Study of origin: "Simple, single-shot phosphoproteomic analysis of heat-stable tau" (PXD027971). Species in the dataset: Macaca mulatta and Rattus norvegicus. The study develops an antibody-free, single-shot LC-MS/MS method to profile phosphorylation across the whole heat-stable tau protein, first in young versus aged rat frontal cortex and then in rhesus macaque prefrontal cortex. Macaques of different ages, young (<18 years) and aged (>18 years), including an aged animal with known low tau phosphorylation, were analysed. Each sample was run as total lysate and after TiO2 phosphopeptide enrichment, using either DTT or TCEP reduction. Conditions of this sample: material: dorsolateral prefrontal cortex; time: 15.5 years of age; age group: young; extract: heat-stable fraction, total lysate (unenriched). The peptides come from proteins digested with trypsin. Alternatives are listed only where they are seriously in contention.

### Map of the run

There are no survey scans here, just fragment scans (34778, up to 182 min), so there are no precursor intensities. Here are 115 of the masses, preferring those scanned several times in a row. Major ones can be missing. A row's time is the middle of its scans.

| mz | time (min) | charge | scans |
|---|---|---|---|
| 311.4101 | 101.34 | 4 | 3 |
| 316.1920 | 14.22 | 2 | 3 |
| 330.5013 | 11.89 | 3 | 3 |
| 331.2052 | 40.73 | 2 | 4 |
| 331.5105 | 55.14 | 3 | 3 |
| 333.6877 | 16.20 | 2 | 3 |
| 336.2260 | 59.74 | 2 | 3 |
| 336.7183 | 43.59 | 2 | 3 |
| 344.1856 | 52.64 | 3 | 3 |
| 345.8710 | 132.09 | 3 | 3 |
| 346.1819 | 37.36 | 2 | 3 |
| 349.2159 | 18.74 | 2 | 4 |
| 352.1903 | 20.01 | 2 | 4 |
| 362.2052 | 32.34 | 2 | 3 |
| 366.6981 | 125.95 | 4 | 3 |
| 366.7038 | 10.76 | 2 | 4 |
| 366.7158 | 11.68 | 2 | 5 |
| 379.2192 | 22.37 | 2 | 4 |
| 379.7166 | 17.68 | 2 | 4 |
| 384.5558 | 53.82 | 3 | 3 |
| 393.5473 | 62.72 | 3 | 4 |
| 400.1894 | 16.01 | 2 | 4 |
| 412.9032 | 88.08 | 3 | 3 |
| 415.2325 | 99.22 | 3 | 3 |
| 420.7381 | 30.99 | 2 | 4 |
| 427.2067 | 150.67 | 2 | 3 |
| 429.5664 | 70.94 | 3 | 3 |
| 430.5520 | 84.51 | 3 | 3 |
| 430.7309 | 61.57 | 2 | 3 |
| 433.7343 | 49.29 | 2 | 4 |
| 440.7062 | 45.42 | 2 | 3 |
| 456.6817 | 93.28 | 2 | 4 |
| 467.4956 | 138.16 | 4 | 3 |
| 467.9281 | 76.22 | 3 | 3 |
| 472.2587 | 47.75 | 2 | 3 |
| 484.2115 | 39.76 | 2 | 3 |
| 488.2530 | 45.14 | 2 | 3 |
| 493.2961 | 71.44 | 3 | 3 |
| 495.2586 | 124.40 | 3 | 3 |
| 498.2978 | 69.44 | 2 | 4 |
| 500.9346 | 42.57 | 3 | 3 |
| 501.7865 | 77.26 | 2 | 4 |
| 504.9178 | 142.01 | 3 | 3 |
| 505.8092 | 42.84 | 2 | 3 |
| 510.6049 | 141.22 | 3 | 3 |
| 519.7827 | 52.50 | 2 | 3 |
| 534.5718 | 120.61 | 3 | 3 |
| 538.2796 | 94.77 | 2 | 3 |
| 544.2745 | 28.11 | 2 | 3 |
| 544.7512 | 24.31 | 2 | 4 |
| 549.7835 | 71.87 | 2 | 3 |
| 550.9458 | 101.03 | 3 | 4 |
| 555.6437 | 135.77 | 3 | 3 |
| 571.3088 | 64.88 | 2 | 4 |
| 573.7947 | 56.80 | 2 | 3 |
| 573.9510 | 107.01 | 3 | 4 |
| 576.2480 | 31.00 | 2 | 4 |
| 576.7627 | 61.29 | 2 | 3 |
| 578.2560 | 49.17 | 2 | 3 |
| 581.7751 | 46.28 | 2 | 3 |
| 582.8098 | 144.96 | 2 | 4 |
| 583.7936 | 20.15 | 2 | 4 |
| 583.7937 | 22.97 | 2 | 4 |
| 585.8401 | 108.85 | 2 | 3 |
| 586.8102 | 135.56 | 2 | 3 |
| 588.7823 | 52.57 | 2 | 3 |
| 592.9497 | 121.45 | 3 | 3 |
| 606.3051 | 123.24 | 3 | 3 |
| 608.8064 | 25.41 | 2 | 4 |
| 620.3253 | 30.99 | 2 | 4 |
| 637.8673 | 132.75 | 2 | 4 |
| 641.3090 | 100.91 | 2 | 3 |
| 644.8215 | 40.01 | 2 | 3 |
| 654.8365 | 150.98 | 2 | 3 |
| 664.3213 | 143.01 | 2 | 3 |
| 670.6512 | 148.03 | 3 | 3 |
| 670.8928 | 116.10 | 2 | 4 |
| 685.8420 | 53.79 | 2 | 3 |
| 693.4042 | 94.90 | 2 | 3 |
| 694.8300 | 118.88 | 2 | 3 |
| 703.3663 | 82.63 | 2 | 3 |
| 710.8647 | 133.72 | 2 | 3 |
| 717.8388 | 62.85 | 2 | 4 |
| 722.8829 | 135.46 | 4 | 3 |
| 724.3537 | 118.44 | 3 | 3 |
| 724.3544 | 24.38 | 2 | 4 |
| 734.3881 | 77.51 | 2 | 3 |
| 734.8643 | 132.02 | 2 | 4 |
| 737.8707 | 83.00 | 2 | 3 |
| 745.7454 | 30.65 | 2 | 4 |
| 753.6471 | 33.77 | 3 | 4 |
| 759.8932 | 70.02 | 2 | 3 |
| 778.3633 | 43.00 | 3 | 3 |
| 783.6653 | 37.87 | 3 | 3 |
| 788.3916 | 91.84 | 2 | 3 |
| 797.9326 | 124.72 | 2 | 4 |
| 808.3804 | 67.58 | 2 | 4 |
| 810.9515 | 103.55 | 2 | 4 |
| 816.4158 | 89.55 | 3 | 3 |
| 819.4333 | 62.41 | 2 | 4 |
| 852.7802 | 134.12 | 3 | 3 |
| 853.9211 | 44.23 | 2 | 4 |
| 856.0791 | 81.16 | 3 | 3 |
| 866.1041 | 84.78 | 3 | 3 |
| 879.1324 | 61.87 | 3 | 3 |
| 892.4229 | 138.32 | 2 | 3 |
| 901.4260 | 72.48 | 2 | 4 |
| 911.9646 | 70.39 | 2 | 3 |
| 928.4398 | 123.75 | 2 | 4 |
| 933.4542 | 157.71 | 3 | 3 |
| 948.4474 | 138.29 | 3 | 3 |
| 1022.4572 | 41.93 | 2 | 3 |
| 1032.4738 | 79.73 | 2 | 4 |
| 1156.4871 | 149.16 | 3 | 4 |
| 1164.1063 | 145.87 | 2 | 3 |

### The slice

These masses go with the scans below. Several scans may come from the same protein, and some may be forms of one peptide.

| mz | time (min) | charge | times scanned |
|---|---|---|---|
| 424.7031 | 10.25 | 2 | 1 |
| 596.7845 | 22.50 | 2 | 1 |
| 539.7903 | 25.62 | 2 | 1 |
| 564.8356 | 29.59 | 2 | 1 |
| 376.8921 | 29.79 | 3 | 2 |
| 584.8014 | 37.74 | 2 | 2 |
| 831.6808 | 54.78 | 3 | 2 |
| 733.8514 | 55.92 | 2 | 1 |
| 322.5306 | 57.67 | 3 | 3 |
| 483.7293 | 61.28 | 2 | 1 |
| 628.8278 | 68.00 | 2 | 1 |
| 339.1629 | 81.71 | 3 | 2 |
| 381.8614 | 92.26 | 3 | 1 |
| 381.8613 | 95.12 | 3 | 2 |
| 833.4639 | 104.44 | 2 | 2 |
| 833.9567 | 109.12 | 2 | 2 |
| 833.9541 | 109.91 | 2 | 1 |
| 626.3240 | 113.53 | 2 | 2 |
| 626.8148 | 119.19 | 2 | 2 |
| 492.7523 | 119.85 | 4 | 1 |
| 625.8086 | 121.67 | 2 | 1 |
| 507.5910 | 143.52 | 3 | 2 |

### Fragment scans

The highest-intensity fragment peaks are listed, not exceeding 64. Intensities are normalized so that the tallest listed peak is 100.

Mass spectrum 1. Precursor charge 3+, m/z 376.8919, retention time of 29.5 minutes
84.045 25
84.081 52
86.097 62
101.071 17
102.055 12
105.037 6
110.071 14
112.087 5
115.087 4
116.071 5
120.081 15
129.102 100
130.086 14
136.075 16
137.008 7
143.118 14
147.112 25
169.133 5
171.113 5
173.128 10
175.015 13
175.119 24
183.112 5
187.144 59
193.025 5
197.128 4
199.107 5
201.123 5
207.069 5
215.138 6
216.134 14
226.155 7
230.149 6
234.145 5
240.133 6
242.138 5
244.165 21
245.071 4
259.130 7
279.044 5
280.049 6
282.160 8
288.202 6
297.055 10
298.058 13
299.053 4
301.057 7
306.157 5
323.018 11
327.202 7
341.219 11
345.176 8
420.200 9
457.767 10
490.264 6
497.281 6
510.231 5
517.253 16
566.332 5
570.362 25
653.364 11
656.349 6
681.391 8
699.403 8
Plausible peptides:
#1 TLSKEPTKPK: almost certain
Fragment annotation: {"imm(E-H2O)": 84.05, "imm(K-NH3)": 84.08, "imm(L/I)": 86.10, "imm(E)": 102.06, "y1-H2O": 129.10, "y1-NH3": 130.09, "y1": 147.11, "a2": 187.14, "b2-H2O": 197.13, "b2": 215.14, "y2-H2O": 226.16, "y2": 244.17, "int. PTK": 327.20, "int. SKE": 345.18, "y8^2": 457.77, "y5": 570.36, "y6-H2O": 681.39, "y6": 699.40}

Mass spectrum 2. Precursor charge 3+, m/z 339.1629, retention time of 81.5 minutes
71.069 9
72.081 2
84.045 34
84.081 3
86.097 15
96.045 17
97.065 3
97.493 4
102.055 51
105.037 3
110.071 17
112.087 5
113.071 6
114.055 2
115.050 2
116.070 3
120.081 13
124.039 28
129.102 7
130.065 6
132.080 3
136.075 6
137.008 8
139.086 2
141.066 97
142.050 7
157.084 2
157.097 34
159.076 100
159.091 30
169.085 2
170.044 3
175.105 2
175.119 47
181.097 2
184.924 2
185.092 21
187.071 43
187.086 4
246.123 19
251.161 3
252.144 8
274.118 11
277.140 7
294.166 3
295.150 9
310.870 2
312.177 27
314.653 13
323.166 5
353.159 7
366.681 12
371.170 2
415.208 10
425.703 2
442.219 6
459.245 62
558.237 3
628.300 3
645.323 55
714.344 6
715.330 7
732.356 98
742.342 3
Plausible peptides:
#1 GEPSWFHR: almost certain
Fragment annotation: {"imm(E-H2O)": 84.05, "imm(E)": 102.06, "imm(H)": 110.07, "imm(R-NH3)": 112.09, "imm(F)": 120.08, "int. PS-CO": 157.10, "a2": 159.08, "imm(W)": 159.09, "y1": 175.12, "int. PS": 185.09, "b2": 187.07, "int. SW-CO": 246.12, "int. SW": 274.12, "y6^3": 277.14, "y2-H2O": 294.17, "y2-NH3": 295.15, "y2": 312.18, "y4-NH3^2": 314.65, "y4^2": 323.17, "int. PSW-H2O": 353.16, "y5^2": 366.68, "int. PSW": 371.17, "y6^2": 415.21, "y3-NH3": 442.22, "y3": 459.25, "y4-NH3": 628.30, "y4": 645.32, "y5-H2O": 714.34, "y5-NH3": 715.33, "y5": 732.36}

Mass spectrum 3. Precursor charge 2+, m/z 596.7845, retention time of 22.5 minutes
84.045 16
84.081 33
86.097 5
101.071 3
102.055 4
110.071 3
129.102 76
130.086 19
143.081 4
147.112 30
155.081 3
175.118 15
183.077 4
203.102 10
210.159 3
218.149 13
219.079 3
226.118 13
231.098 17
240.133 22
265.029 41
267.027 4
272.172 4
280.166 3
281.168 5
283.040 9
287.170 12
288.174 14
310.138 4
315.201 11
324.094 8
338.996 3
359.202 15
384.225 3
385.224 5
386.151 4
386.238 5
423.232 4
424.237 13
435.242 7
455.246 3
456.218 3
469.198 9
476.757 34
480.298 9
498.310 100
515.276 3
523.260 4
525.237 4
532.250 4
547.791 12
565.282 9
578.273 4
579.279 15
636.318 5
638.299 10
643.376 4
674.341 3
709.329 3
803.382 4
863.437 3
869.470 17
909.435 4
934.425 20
Plausible peptides:
#1 AAT[+79.9663]PEKEAPAK: almost certain
Fragment annotation: {"imm(E-H2O)": 84.05, "imm(K-NH3)": 84.08, "imm(E)": 102.06, "y1-H2O": 129.10, "y1-NH3": 130.09, "b2": 143.08, "y1": 147.11, "y2": 218.15, "b3-H3PO4": 226.12, "int. APA": 240.13, "y3": 315.20, "b3": 324.09, "y4": 386.24, "y8^2": 435.24, "y9-H3PO4^2": 476.76, "y5": 515.28, "parent-H3PO4^2": 547.79, "y6": 643.38, "y8": 869.47}

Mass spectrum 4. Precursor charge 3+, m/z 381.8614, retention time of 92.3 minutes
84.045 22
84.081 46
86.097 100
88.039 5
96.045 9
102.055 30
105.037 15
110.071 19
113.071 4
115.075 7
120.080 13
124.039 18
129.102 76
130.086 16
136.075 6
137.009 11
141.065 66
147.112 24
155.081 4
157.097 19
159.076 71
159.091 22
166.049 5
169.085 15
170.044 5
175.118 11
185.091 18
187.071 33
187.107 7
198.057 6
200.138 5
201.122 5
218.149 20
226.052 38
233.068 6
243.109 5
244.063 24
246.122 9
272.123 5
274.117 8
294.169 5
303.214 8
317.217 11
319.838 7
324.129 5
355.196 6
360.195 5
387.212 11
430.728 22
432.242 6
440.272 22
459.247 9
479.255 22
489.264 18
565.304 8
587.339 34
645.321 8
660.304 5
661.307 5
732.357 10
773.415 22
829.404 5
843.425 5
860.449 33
Compared with scan 2, this peptide measures about 128.10 Da heavier. Recurring here: that scan's b2. Moved by the same mass, divided by the ion's charge: scan 2's y1 to 303.21 (y2 here), y2 to 440.27 (y3 here), y3 to 587.34 (y4 here), y4 to 773.42 (y5 here), y4^2 to 387.21 (y5^2 here).
Plausible peptides:
#1 GEPSWFHRK: almost certain
Fragment annotation: {"imm(E-H2O)": 84.05, "imm(K-NH3)": 84.08, "imm(E)": 102.06, "imm(H)": 110.07, "imm(F)": 120.08, "y1-H2O": 129.10, "y1-NH3": 130.09, "y1": 147.11, "a2": 159.08, "imm(W)": 159.09, "b2": 187.07, "y4^2": 294.17, "y2": 303.21, "y7^3": 319.84, "y5^2": 387.21, "y6^2": 430.73, "y3": 440.27, "y7^2": 479.26, "y4": 587.34, "y5": 773.42, "y6-NH3": 843.43, "y6": 860.45}

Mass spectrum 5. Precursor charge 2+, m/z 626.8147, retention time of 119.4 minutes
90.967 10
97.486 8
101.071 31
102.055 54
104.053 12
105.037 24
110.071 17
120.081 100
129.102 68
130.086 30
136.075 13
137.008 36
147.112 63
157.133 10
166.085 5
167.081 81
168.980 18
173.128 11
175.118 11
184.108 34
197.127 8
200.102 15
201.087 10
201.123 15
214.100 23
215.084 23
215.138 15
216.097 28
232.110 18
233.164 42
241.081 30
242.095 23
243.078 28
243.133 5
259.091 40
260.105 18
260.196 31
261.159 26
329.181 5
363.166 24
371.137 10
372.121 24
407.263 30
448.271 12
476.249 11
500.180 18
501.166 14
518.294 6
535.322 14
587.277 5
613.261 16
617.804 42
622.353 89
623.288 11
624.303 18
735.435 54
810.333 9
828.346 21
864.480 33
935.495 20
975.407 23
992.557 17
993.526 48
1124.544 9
Plausible peptides:
#1 QMEQ[+0.9840]ISQFLK: almost certain
Fragment annotation: {"a1": 101.07, "imm(E)": 102.06, "imm(M)": 104.05, "imm(F)": 120.08, "y1-H2O": 129.10, "y1-NH3": 130.09, "y1": 147.11, "int. IS-CO": 173.13, "int. IS": 201.12, "int. Q[+0.9840]I-CO": 215.14, "int. SQ": 216.10, "a2": 232.11, "int. FL-CO": 233.16, "int. EQ[+0.9840]-H2O": 241.08, "b2-H2O": 242.10, "b2-NH3": 243.08, "int. Q[+0.9840]I": 243.13, "int. EQ[+0.9840]": 259.09, "b2": 260.11, "y2": 260.20, "int. FL": 261.16, "int. ISQ": 329.18, "int. SQF": 363.17, "b3-H2O": 371.14, "b3-NH3": 372.12, "y3": 407.26, "int. ISQF": 476.25, "b4-H2O": 500.18, "b4-NH3": 501.17, "y4-NH3": 518.29, "y4": 535.32, "b5-H2O": 613.26, "parent-H2O^2": 617.80, "y5": 622.35, "y6": 735.44, "b7-H2O": 828.35, "y7": 864.48, "y8": 993.53}

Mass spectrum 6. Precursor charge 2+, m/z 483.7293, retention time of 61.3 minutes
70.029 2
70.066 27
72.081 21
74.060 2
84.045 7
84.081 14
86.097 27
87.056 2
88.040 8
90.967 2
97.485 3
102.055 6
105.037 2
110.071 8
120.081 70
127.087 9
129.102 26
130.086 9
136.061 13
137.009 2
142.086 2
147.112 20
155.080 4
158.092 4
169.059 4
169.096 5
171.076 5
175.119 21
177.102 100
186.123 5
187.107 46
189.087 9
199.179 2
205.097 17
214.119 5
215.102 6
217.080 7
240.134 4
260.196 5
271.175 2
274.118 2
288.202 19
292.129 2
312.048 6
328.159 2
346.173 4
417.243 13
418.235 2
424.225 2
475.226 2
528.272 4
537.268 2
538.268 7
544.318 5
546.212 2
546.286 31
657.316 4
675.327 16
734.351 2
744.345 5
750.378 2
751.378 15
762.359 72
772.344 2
Plausible peptides:
#1 GFSEEQ[+0.9840]LR: almost certain
Fragment annotation: {"imm(E-H2O)": 84.05, "imm(L/I)": 86.10, "imm(E)": 102.06, "imm(F)": 120.08, "y1-NH3": 158.09, "y1": 175.12, "a2": 177.10, "int. SE-CO": 189.09, "b2": 205.10, "int. SE": 217.08, "y2-NH3": 271.18, "b3-H2O": 274.12, "y2": 288.20, "b3": 292.13, "y3": 417.24, "y4-H2O": 528.27, "y4": 546.29, "y5-H2O": 657.32, "y5": 675.33, "y6-H2O": 744.35, "y6": 762.36}

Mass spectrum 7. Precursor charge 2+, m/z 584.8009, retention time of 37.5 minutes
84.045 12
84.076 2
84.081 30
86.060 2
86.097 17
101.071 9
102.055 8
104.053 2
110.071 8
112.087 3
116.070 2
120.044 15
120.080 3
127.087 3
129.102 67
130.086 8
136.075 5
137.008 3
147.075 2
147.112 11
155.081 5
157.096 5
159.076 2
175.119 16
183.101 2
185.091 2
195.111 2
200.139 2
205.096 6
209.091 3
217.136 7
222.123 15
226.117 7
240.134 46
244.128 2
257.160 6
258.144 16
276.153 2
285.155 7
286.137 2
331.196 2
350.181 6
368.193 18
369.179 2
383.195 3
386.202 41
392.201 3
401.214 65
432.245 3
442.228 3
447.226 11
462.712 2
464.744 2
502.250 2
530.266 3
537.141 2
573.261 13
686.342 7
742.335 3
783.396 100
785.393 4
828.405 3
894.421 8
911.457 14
Plausible peptides:
#1 EKQPLGDPER: almost certain
Fragment annotation: {"imm(E-H2O)": 84.05, "imm(K-NH3)": 84.08, "imm(L/I)": 86.10, "imm(Q)": 101.07, "a1": 102.06, "imm(R-NH3)": 112.09, "y1": 175.12, "int. QP": 226.12, "b2-H2O": 240.13, "int. KQ": 257.16, "b2": 258.14, "int. LGD": 286.14, "b3-H2O": 368.19, "b3-NH3": 369.18, "y7-H2O^2": 383.20, "b3": 386.20, "y7^2": 392.20, "y3": 401.21, "y8-H2O^2": 447.23, "y5": 573.26, "y6": 686.34, "y7": 783.40, "y8-NH3": 894.42, "y8": 911.46}

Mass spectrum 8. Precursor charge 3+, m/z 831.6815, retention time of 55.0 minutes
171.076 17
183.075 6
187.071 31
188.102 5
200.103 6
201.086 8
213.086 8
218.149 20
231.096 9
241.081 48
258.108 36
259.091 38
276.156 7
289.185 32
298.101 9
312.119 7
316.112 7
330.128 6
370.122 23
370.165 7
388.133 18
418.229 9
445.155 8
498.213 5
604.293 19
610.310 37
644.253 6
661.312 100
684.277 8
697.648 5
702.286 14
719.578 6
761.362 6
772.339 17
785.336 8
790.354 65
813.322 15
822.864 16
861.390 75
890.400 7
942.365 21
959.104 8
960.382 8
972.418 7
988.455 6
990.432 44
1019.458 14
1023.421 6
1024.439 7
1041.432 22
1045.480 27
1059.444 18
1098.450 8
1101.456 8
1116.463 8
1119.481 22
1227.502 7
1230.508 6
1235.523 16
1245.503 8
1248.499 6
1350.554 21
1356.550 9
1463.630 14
Plausible peptides:
#1 EEEGKEEEVGEEEEAEGGEEAAK: almost certain
Fragment annotation: {"int. EA-H2O": 183.08, "int. EG": 187.07, "int. EA": 201.09, "y2": 218.15, "a2": 231.10, "b2-H2O": 241.08, "int. AEG": 258.11, "b2": 259.09, "y3": 289.19, "int. EEG-H2O": 298.10, "int. EEA-H2O": 312.12, "int. EEG": 316.11, "int. EEA": 330.13, "b3-H2O": 370.12, "b3": 388.13, "y4": 418.23, "b4": 445.16, "y6": 604.29, "y7": 661.31, "b6-H2O": 684.28, "b6": 702.29, "y8-H2O": 772.34, "y8": 790.35, "b7-H2O": 813.32, "y9": 861.39, "b8-H2O": 942.37, "b8": 960.38, "y10-H2O": 972.42, "y10": 990.43, "b9-H2O": 1041.43, "b9": 1059.44, "b10-H2O": 1098.45, "y11-H2O": 1101.46, "b10": 1116.46, "y11": 1119.48, "b11-H2O": 1227.50, "y12-H2O": 1230.51, "b11": 1245.50, "b12-H2O": 1356.55}

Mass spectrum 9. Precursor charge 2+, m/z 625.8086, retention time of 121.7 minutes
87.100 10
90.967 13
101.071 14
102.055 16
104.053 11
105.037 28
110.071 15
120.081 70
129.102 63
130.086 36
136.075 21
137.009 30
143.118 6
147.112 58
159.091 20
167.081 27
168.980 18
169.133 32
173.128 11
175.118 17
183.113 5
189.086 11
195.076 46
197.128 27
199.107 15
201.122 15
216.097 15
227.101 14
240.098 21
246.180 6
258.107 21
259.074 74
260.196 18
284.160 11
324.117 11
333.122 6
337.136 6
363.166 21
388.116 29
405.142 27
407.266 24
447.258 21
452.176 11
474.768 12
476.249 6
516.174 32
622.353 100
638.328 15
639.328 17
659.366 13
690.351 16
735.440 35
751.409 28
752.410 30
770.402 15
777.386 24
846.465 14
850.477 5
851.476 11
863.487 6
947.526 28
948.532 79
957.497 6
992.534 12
Relative to scan 5, the neutral mass is about 2.01 Da lighter. The peaks in common include scan 5's y1, y2, y3, y5 and y6.
Plausible peptides:
#1 [-17.0265]-QM[+15.9949]EQISQFLK: almost certain
Fragment annotation: {"imm(Q)": 101.07, "imm(E)": 102.06, "imm(M)": 104.05, "imm(F)": 120.08, "y1-H2O": 129.10, "y1-NH3": 130.09, "y1": 147.11, "b2-CH4SO": 195.08, "b2": 259.07, "y2": 260.20, "b3-CH4SO": 324.12, "int. SQF": 363.17, "b3": 388.12, "int. M[+15.9949]EQ": 405.14, "y3": 407.27, "b4-CH4SO": 452.18, "int. ISQF": 476.25, "b4": 516.17, "y5": 622.35, "y6": 735.44, "y7-NH3": 846.47, "y8": 992.53}

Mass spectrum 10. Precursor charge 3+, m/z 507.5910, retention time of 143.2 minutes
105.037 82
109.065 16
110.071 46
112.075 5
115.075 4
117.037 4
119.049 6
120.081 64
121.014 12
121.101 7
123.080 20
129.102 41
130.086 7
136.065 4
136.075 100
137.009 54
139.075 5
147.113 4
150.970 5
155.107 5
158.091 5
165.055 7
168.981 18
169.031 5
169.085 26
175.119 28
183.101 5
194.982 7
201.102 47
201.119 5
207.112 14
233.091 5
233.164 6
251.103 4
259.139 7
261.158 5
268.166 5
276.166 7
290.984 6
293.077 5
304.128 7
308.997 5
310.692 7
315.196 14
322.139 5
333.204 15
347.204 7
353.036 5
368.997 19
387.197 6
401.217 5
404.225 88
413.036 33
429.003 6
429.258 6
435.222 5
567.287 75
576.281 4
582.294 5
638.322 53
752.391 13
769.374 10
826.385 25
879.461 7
Plausible peptides:
#1 YSALFLGMAYGATR: almost certain
Fragment annotation: {"imm(F)": 120.08, "imm(Y)": 136.08, "y1-NH3": 158.09, "y1": 175.12, "b2-H2O": 233.09, "int. LF-CO": 233.16, "b2": 251.10, "y2-NH3": 259.14, "int. LF": 261.16, "y2": 276.17, "b3-H2O": 304.13, "b3": 322.14, "y3": 347.20, "y4-NH3": 387.20, "y4": 404.23, "b4": 435.22, "y5": 567.29, "b5": 582.29, "y6": 638.32, "b7": 752.39, "y7": 769.37, "y8": 826.39}

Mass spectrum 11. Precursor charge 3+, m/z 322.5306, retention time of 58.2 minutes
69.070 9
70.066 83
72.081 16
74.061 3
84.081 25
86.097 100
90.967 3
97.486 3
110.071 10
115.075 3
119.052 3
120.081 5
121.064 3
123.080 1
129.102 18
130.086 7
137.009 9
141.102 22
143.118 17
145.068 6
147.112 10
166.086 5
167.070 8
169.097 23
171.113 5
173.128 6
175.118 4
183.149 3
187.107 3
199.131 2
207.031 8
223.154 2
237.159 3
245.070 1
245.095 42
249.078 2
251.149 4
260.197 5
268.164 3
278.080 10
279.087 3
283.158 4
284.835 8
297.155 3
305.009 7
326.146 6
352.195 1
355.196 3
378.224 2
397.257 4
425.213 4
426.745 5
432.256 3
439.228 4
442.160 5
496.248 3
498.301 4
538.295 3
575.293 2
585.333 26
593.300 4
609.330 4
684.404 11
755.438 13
Plausible peptides:
#1 IPAVSTHIK: almost certain
Fragment annotation: {"imm(P)": 70.07, "imm(V)": 72.08, "y1^2": 74.06, "imm(K-NH3)": 84.08, "imm(L/I)": 86.10, "imm(H)": 110.07, "y1-H2O": 129.10, "y1-NH3": 130.09, "int. PA-CO": 141.10, "int. AV-CO": 143.12, "y1": 147.11, "int. PA": 169.10, "int. AV": 171.11, "a2": 183.15, "int. VS": 187.11, "y3^2": 199.13, "int. HI-CO": 223.15, "int. HI": 251.15, "y2": 260.20, "int. PAV": 268.16, "y8^3": 284.84, "int. STH": 326.15, "int. PAVS": 355.20, "y7^2": 378.22, "y3": 397.26, "int. VSTH": 425.21, "y8^2": 426.75, "int. STHI": 439.23, "y4": 498.30, "y5": 585.33, "int. PAVSTH": 593.30, "y6": 684.40, "y7": 755.44}

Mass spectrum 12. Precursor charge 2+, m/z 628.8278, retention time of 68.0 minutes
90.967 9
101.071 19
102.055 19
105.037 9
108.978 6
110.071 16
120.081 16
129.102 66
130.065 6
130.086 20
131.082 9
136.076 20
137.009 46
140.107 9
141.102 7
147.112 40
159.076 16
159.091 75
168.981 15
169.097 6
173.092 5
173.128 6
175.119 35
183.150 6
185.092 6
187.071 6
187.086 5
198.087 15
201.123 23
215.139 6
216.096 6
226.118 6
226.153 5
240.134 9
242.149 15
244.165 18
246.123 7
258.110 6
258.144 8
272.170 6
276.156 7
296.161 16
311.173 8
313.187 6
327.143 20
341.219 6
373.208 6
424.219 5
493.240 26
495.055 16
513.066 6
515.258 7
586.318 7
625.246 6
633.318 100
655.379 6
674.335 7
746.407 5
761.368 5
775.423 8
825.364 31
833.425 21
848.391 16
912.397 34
Plausible peptides:
#1 [-17.0265]-QALQSIPAGSSSK: highly likely
Fragment annotation: {"imm(Q)": 101.07, "y1-H2O": 129.10, "y1-NH3": 130.09, "y1": 147.11, "int. AGS-H2O": 198.09, "int. AGS": 216.10, "int. PAG": 226.12, "b3": 296.16, "int. ALQ": 313.19, "b4": 424.22, "b5-H2O": 493.24, "y7": 633.32, "y8": 746.41, "y9": 833.43}

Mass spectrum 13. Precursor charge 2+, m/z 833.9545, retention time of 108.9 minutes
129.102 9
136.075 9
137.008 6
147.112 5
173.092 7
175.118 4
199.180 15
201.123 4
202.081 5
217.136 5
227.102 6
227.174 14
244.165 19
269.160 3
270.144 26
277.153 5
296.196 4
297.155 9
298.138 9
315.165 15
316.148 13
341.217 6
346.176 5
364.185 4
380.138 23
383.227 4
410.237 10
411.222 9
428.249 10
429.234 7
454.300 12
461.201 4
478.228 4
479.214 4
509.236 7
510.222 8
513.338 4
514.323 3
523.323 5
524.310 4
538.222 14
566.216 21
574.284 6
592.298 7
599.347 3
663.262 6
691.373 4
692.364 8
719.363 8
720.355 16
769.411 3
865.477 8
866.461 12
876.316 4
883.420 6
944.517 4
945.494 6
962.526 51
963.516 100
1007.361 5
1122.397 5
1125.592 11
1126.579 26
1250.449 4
Plausible peptides:
#1 LINSLYPPGQ[+0.9840]EPIPK: highly likely
Fragment annotation: {"y1-H2O": 129.10, "imm(Y)": 136.08, "y1": 147.11, "a2": 199.18, "int. SL": 201.12, "int. NS": 202.08, "int. EP": 227.10, "b2": 227.17, "y2": 244.17, "int. LY": 277.15, "int. INS-H2O": 297.16, "int. INS": 315.17, "b3": 341.22, "int. SLY-H2O": 346.18, "int. SLY": 364.19, "b4-H2O": 410.24, "b4-NH3": 411.22, "b4": 428.25, "y4": 454.30, "int. NSLY": 478.23, "b5-H2O": 523.32, "b5-NH3": 524.31, "y7": 769.41, "y8": 866.46, "y9-H2O": 945.49, "y9": 963.52, "y10": 1126.58}

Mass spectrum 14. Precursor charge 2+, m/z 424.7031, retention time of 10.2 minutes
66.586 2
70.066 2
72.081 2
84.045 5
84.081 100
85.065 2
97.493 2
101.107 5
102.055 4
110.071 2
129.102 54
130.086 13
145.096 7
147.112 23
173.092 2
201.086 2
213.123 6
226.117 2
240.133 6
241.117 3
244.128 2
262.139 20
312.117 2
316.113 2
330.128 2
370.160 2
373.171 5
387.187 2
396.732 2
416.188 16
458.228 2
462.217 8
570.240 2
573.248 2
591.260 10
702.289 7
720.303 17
Plausible peptides:
#1 KEEAEDK: almost certain
Fragment annotation: {"imm(E-H2O)": 84.05, "imm(K-NH3)": 84.08, "a1": 101.11, "imm(E)": 102.06, "y1-H2O": 129.10, "y1-NH3": 130.09, "y1": 147.11, "int. EA-CO": 173.09, "int. EA": 201.09, "b2-H2O": 240.13, "b2-NH3": 241.12, "y2-H2O": 244.13, "y2": 262.14, "int. EEA-H2O": 312.12, "int. AED": 316.11, "int. EEA": 330.13, "b3-NH3": 370.16, "y3-H2O": 373.17, "b3": 387.19, "parent-NH3^2": 416.19, "b4": 458.23, "y4": 462.22, "b5-NH3": 570.24, "y5-H2O": 573.25, "y5": 591.26, "b6": 702.29, "y6": 720.30}

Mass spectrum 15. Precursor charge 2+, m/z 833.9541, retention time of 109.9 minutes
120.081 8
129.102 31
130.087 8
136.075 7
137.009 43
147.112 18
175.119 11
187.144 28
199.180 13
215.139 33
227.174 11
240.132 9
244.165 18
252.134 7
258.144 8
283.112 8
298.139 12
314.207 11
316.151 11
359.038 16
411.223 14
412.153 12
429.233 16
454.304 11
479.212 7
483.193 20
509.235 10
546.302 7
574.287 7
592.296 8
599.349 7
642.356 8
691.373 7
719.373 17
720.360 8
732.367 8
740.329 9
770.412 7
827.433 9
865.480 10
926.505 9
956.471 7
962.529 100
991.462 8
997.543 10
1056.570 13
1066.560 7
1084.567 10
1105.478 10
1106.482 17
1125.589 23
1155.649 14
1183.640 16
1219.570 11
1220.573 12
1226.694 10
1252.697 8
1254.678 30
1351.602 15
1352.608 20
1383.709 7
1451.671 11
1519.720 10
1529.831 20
The same precursor as scan 13. A modification may sit on another residue here, which would move the fragments between the two sites. The peaks in common include that scan's b2, y1, y2 and y4.
Plausible peptides:
#1 LIN[+0.9840]SLYPPGQEPIPK: almost certain
Fragment annotation: {"y1-H2O": 129.10, "y1-NH3": 130.09, "imm(Y)": 136.08, "y1": 147.11, "a2": 199.18, "b2": 227.17, "y2": 244.17, "int. PPG": 252.13, "int. IN[+0.9840]S-H2O": 298.14, "a3": 314.21, "int. IN[+0.9840]S": 316.15, "b4-H2O": 411.22, "b4": 429.23, "y4": 454.30, "int. N[+0.9840]SLY": 479.21, "int. PPGQE": 509.24, "y8": 865.48, "y9": 962.53, "a10": 1056.57, "b10-H2O": 1066.56, "b10": 1084.57, "y10": 1125.59}

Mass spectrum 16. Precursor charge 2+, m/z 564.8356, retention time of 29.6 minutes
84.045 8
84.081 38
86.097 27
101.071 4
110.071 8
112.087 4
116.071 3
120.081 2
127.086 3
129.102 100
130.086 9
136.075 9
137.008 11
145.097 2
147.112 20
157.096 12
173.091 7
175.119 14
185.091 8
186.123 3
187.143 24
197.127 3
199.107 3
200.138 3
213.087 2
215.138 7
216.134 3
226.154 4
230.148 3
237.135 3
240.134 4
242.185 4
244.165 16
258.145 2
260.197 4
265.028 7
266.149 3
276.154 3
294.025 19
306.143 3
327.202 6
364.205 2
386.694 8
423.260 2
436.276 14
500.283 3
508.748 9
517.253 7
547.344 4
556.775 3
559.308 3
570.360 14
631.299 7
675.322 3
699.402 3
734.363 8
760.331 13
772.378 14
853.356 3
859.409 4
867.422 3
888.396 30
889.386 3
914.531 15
The same neutral mass as scan 1, at another charge and at about the same time. Shared peaks include that scan's b2, y1, y2, y5 and y6.
Plausible peptides:
#1 TLSKEPTKPK: almost certain
Fragment annotation: {"imm(E-H2O)": 84.05, "imm(K-NH3)": 84.08, "imm(L/I)": 86.10, "y1-H2O": 129.10, "y1-NH3": 130.09, "y1": 147.11, "a2": 187.14, "b2-H2O": 197.13, "b2": 215.14, "y2-H2O": 226.15, "y2": 244.17, "int. PTK": 327.20, "b5": 559.31, "y5": 570.36, "y6": 699.40, "y8": 914.53}

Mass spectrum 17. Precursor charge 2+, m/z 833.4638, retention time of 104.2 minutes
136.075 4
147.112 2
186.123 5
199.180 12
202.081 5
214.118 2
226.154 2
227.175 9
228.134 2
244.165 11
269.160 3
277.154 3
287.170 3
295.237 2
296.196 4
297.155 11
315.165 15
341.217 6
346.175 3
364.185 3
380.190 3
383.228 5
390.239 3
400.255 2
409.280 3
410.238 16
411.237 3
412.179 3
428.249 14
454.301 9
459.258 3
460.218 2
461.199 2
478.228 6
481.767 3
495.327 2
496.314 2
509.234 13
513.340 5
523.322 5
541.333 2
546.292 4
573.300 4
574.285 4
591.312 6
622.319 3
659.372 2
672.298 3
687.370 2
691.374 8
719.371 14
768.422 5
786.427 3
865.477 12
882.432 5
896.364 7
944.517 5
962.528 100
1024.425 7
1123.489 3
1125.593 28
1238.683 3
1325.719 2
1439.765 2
Compared with scan 15, the neutral mass is about 0.98 Da lighter. Recurring here: scan 15's b2, y1, y2, y4, y8, y9 and y10. Moved by the same mass: that scan's b4 to 428.25.
Plausible peptides:
#1 LINSLYPPGQEPIPK: almost certain
Fragment annotation: {"imm(Y)": 136.08, "y1": 147.11, "a2": 199.18, "int. NS": 202.08, "y2-H2O": 226.15, "b2": 227.18, "int. IN": 228.13, "y2": 244.17, "int. LY": 277.15, "int. INS-H2O": 297.16, "int. INS": 315.17, "b3": 341.22, "int. SLY-H2O": 346.18, "int. SLY": 364.19, "int. PPGQ": 380.19, "a4": 400.26, "b4-H2O": 410.24, "int. PGQE": 412.18, "b4": 428.25, "y4": 454.30, "int. NSLY": 478.23, "y9^2": 481.77, "int. PPGQE": 509.23, "a5": 513.34, "b5-H2O": 523.32, "b5": 541.33, "int. PGQEPI": 622.32, "b6-NH3": 687.37, "y7": 768.42, "y8": 865.48, "y9-H2O": 944.52, "y9": 962.53, "y10": 1125.59, "y11": 1238.68}

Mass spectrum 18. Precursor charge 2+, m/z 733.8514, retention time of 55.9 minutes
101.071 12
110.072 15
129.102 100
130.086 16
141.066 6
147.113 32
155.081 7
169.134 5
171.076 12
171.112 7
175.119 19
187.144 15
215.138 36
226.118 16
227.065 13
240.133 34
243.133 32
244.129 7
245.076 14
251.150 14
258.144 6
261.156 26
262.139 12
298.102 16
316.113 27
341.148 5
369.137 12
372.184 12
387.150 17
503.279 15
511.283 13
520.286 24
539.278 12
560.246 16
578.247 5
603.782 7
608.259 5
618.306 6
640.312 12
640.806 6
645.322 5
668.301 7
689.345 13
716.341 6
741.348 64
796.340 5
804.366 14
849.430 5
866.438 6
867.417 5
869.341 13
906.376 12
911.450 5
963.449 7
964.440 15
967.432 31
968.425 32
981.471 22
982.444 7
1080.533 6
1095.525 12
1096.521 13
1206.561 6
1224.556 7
Plausible peptides:
#1 IEQ[+0.9840]KYDADLENK: highly likely
Fragment annotation: {"y1-H2O": 129.10, "y1-NH3": 130.09, "y1": 147.11, "a2": 215.14, "b2": 243.13, "y2-NH3": 244.13, "y2": 261.16, "y3-H2O": 372.18, "y4": 503.28, "b10^2": 603.78, "y5": 618.31, "b5-H2O": 645.32, "y11-H2O^2": 668.30, "y6": 689.35, "y7": 804.37, "b8": 964.44, "y8": 967.43, "y9": 1095.53, "y9 iso1": 1096.52, "b10": 1206.56, "y10": 1224.56}

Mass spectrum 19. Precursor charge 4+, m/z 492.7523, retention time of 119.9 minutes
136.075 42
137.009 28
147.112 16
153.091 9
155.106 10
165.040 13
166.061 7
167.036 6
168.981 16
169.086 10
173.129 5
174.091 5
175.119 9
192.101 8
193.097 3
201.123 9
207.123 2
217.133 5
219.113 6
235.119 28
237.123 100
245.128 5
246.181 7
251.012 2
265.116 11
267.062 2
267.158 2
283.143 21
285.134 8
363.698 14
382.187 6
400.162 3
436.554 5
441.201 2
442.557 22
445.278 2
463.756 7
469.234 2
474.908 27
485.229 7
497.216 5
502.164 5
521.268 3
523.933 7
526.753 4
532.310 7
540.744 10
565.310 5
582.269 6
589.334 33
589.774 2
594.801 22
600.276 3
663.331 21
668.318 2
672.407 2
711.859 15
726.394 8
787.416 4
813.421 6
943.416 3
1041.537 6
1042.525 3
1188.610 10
Plausible peptides: unknown

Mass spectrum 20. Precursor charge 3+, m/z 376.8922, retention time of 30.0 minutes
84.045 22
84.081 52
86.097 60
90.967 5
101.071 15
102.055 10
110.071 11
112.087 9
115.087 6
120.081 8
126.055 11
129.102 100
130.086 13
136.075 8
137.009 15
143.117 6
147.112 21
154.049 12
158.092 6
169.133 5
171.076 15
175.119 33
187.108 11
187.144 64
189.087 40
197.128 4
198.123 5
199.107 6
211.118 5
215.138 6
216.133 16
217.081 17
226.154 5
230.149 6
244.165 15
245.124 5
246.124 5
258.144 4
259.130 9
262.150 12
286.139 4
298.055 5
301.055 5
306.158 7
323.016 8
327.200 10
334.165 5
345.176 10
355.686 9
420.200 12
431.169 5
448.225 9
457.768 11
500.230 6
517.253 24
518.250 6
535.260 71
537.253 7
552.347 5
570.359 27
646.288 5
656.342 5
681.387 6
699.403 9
The same precursor as scan 1. Shared peaks include scan 1's b2, y1, y2, y5, y6 and y8^2.
Plausible peptides:
#1 TLSKEPTKPK: almost certain
Fragment annotation: {"imm(E-H2O)": 84.05, "imm(K-NH3)": 84.08, "imm(L/I)": 86.10, "imm(E)": 102.06, "y1-H2O": 129.10, "y1-NH3": 130.09, "y1": 147.11, "a2": 187.14, "b2-H2O": 197.13, "b2": 215.14, "y2-H2O": 226.15, "y2": 244.17, "int. PTK": 327.20, "int. SKE": 345.18, "y8^2": 457.77, "y5-H2O": 552.35, "y5": 570.36, "y6-H2O": 681.39, "y6": 699.40}

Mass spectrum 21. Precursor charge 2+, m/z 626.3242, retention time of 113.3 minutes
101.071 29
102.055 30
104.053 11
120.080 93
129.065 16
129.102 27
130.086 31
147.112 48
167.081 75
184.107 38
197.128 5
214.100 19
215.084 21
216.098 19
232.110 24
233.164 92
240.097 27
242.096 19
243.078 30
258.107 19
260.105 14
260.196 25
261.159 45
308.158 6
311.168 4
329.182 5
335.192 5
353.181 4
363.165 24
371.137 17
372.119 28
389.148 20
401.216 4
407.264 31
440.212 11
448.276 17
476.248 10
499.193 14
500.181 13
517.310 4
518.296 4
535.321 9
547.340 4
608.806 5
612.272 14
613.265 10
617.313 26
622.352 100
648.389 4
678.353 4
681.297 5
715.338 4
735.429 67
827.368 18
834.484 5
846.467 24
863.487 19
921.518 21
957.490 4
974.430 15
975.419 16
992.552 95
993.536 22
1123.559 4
Compared with scan 5, this peptide measures about 0.98 Da lighter. Shared peaks include scan 5's b2, y1, y2, y3, y4, y5 and y6. Shifted by that mass: that scan's y7 to 863.49.
Plausible peptides:
#1 QMEQISQFLK: almost certain
Fragment annotation: {"a1": 101.07, "imm(E)": 102.06, "imm(M)": 104.05, "imm(F)": 120.08, "y1-H2O": 129.10, "y1-NH3": 130.09, "y1": 147.11, "int. SQ": 216.10, "a2": 232.11, "int. EQ-H2O": 240.10, "b2-H2O": 242.10, "b2-NH3": 243.08, "int. EQ": 258.11, "b2": 260.11, "y2": 260.20, "int. QIS-H2O": 311.17, "int. QIS": 329.18, "int. SQF": 363.17, "b3-H2O": 371.14, "b3-NH3": 372.12, "b3": 389.15, "y3": 407.26, "int. ISQF": 476.25, "b4-H2O": 499.19, "b4-NH3": 500.18, "y4-H2O": 517.31, "y4-NH3": 518.30, "y4": 535.32, "b5-H2O": 612.27, "b5-NH3": 613.27, "parent-H2O^2": 617.31, "y5": 622.35, "y6": 735.43, "b7-H2O": 827.37, "y7-NH3": 846.47, "y7": 863.49, "b8-H2O": 974.43, "b8-NH3": 975.42, "y9": 1123.56}
Probably co-isolated: FLASVSTVLTSK, charge 2, m/z 626.86; its peaks: b2 261.16, y3 335.19, y4 448.28, y5 547.34, y6 648.39, y8 834.48, y9 921.52, y10 992.55

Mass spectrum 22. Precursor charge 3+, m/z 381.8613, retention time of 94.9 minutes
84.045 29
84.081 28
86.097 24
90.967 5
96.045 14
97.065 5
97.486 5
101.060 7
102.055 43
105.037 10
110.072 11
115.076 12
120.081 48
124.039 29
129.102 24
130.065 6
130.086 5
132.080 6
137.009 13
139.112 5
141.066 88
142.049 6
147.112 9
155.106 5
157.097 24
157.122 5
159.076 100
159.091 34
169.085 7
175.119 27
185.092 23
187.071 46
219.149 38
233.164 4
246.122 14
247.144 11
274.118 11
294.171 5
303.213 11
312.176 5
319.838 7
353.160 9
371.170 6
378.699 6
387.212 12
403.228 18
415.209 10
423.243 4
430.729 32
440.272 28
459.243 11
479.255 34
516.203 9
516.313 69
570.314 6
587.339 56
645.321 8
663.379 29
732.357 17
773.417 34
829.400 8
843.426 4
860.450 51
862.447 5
Same precursor as scan 4, but 3 min later. Recurring here: scan 4's y4, y4^2, y5, y5^2, y6, y6^2, y7^2 and y7^3.
Plausible peptides:
#1 GEPSWFHRK: almost certain
Fragment annotation: {"imm(E-H2O)": 84.05, "imm(K-NH3)": 84.08, "imm(E)": 102.06, "imm(H)": 110.07, "imm(F)": 120.08, "y1-H2O": 129.10, "y1-NH3": 130.09, "y1": 147.11, "int. PS-CO": 157.10, "a2": 159.08, "imm(W)": 159.09, "int. PS": 185.09, "b2": 187.07, "int. SW-CO": 246.12, "int. SW": 274.12, "y4^2": 294.17, "y2": 303.21, "y7^3": 319.84, "int. PSW-H2O": 353.16, "int. PSW": 371.17, "y5-NH3^2": 378.70, "y5^2": 387.21, "y3-NH3": 423.24, "y6^2": 430.73, "y3": 440.27, "y7^2": 479.26, "y4-NH3": 570.31, "y4": 587.34, "y5": 773.42, "y6-NH3": 843.43, "y6": 860.45}

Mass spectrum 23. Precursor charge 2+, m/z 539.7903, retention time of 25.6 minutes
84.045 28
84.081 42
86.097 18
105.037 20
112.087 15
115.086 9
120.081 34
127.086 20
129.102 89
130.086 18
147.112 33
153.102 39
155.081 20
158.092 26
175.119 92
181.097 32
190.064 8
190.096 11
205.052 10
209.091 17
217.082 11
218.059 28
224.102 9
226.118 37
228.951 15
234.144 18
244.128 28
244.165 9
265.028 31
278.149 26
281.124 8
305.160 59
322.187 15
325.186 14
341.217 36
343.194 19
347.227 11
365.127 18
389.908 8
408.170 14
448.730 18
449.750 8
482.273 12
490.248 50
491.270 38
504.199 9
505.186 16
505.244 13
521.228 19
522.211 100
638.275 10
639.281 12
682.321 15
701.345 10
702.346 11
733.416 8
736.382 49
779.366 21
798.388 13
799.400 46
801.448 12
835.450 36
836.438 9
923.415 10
Plausible peptides:
#1 DKVSNSTLSK: almost certain
Fragment annotation: {"imm(K-NH3)": 84.08, "imm(L/I)": 86.10, "y1-H2O": 129.10, "y1-NH3": 130.09, "y1": 147.11, "b2-H2O": 226.12, "y2": 234.14, "b2": 244.13, "b3-H2O": 325.19, "b3": 343.19, "y3": 347.23, "y9^2": 482.27, "y7": 736.38, "y8": 835.45}

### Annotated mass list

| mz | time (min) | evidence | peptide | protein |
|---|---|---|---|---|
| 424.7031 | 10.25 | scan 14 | KEEAEDK | NEFH |
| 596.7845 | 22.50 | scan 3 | AAT[+79.9663]PEKEAPAK | NEFH |
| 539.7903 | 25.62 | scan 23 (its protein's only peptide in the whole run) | DKVSNSTLSK | MAP2 (rests on one peptide) |
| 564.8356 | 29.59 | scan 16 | TLSKEPTKPK | NEFH |
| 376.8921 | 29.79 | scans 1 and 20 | TLSKEPTKPK | NEFH |
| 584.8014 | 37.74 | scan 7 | EKQPLGDPER | DBNDD1 |
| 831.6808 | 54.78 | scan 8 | EEEGKEEEVGEEEEAEGGEEAAK | a variant or close relative of NEFH |
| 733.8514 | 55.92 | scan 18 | IEQ[+0.9840]KYDADLENK | Transgelin (A0A8J8Y7B5) |
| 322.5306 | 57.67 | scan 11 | IPAVSTHIK | NEFH |
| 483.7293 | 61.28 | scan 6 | GFSEEQ[+0.9840]LR | Transgelin (A0A8J8Y7B5) |
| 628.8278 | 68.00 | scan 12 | [-17.0265]-QALQSIPAGSSSK | SEC16A |
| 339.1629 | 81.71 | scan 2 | GEPSWFHR | Transgelin (A0A8J8Y7B5) |
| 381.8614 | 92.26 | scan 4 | GEPSWFHRK | Transgelin (A0A8J8Y7B5) |
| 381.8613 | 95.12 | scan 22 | GEPSWFHRK | Transgelin (A0A8J8Y7B5) |
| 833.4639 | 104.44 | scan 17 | LINSLYPPGQEPIPK | Transgelin (A0A8J8Y7B5) |
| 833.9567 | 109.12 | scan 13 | LINSLYPPGQ[+0.9840]EPIPK | Transgelin (A0A8J8Y7B5) |
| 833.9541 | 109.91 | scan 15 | LIN[+0.9840]SLYPPGQEPIPK | Transgelin (A0A8J8Y7B5) |
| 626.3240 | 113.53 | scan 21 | QMEQISQFLK | Transgelin (A0A8J8Y7B5) |
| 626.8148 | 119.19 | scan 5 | QMEQ[+0.9840]ISQFLK | Transgelin (A0A8J8Y7B5) |
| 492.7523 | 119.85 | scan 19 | not assigned | - |
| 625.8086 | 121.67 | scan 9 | [-17.0265]-QM[+15.9949]EQISQFLK | Transgelin (A0A8J8Y7B5) |
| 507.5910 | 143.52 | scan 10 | YSALFLGMAYGATR | ATP5ME |

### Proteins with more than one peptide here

- Scans 1, 3, 8, 11, 14, 16 and 20: 5 peptides of Neurofilament heavy polypeptide (NEFH, A0A5F7ZGF5) or of its close relatives.
- Scans 2, 4, 5, 6, 9, 13, 15, 17, 18, 21 and 22: 6 peptides of Transgelin (EGK_11281, A0A8J8Y7B5). These scans cover residues 18-29, 65-79, 89-98, 146-154 and 161-168 of its 199 residues.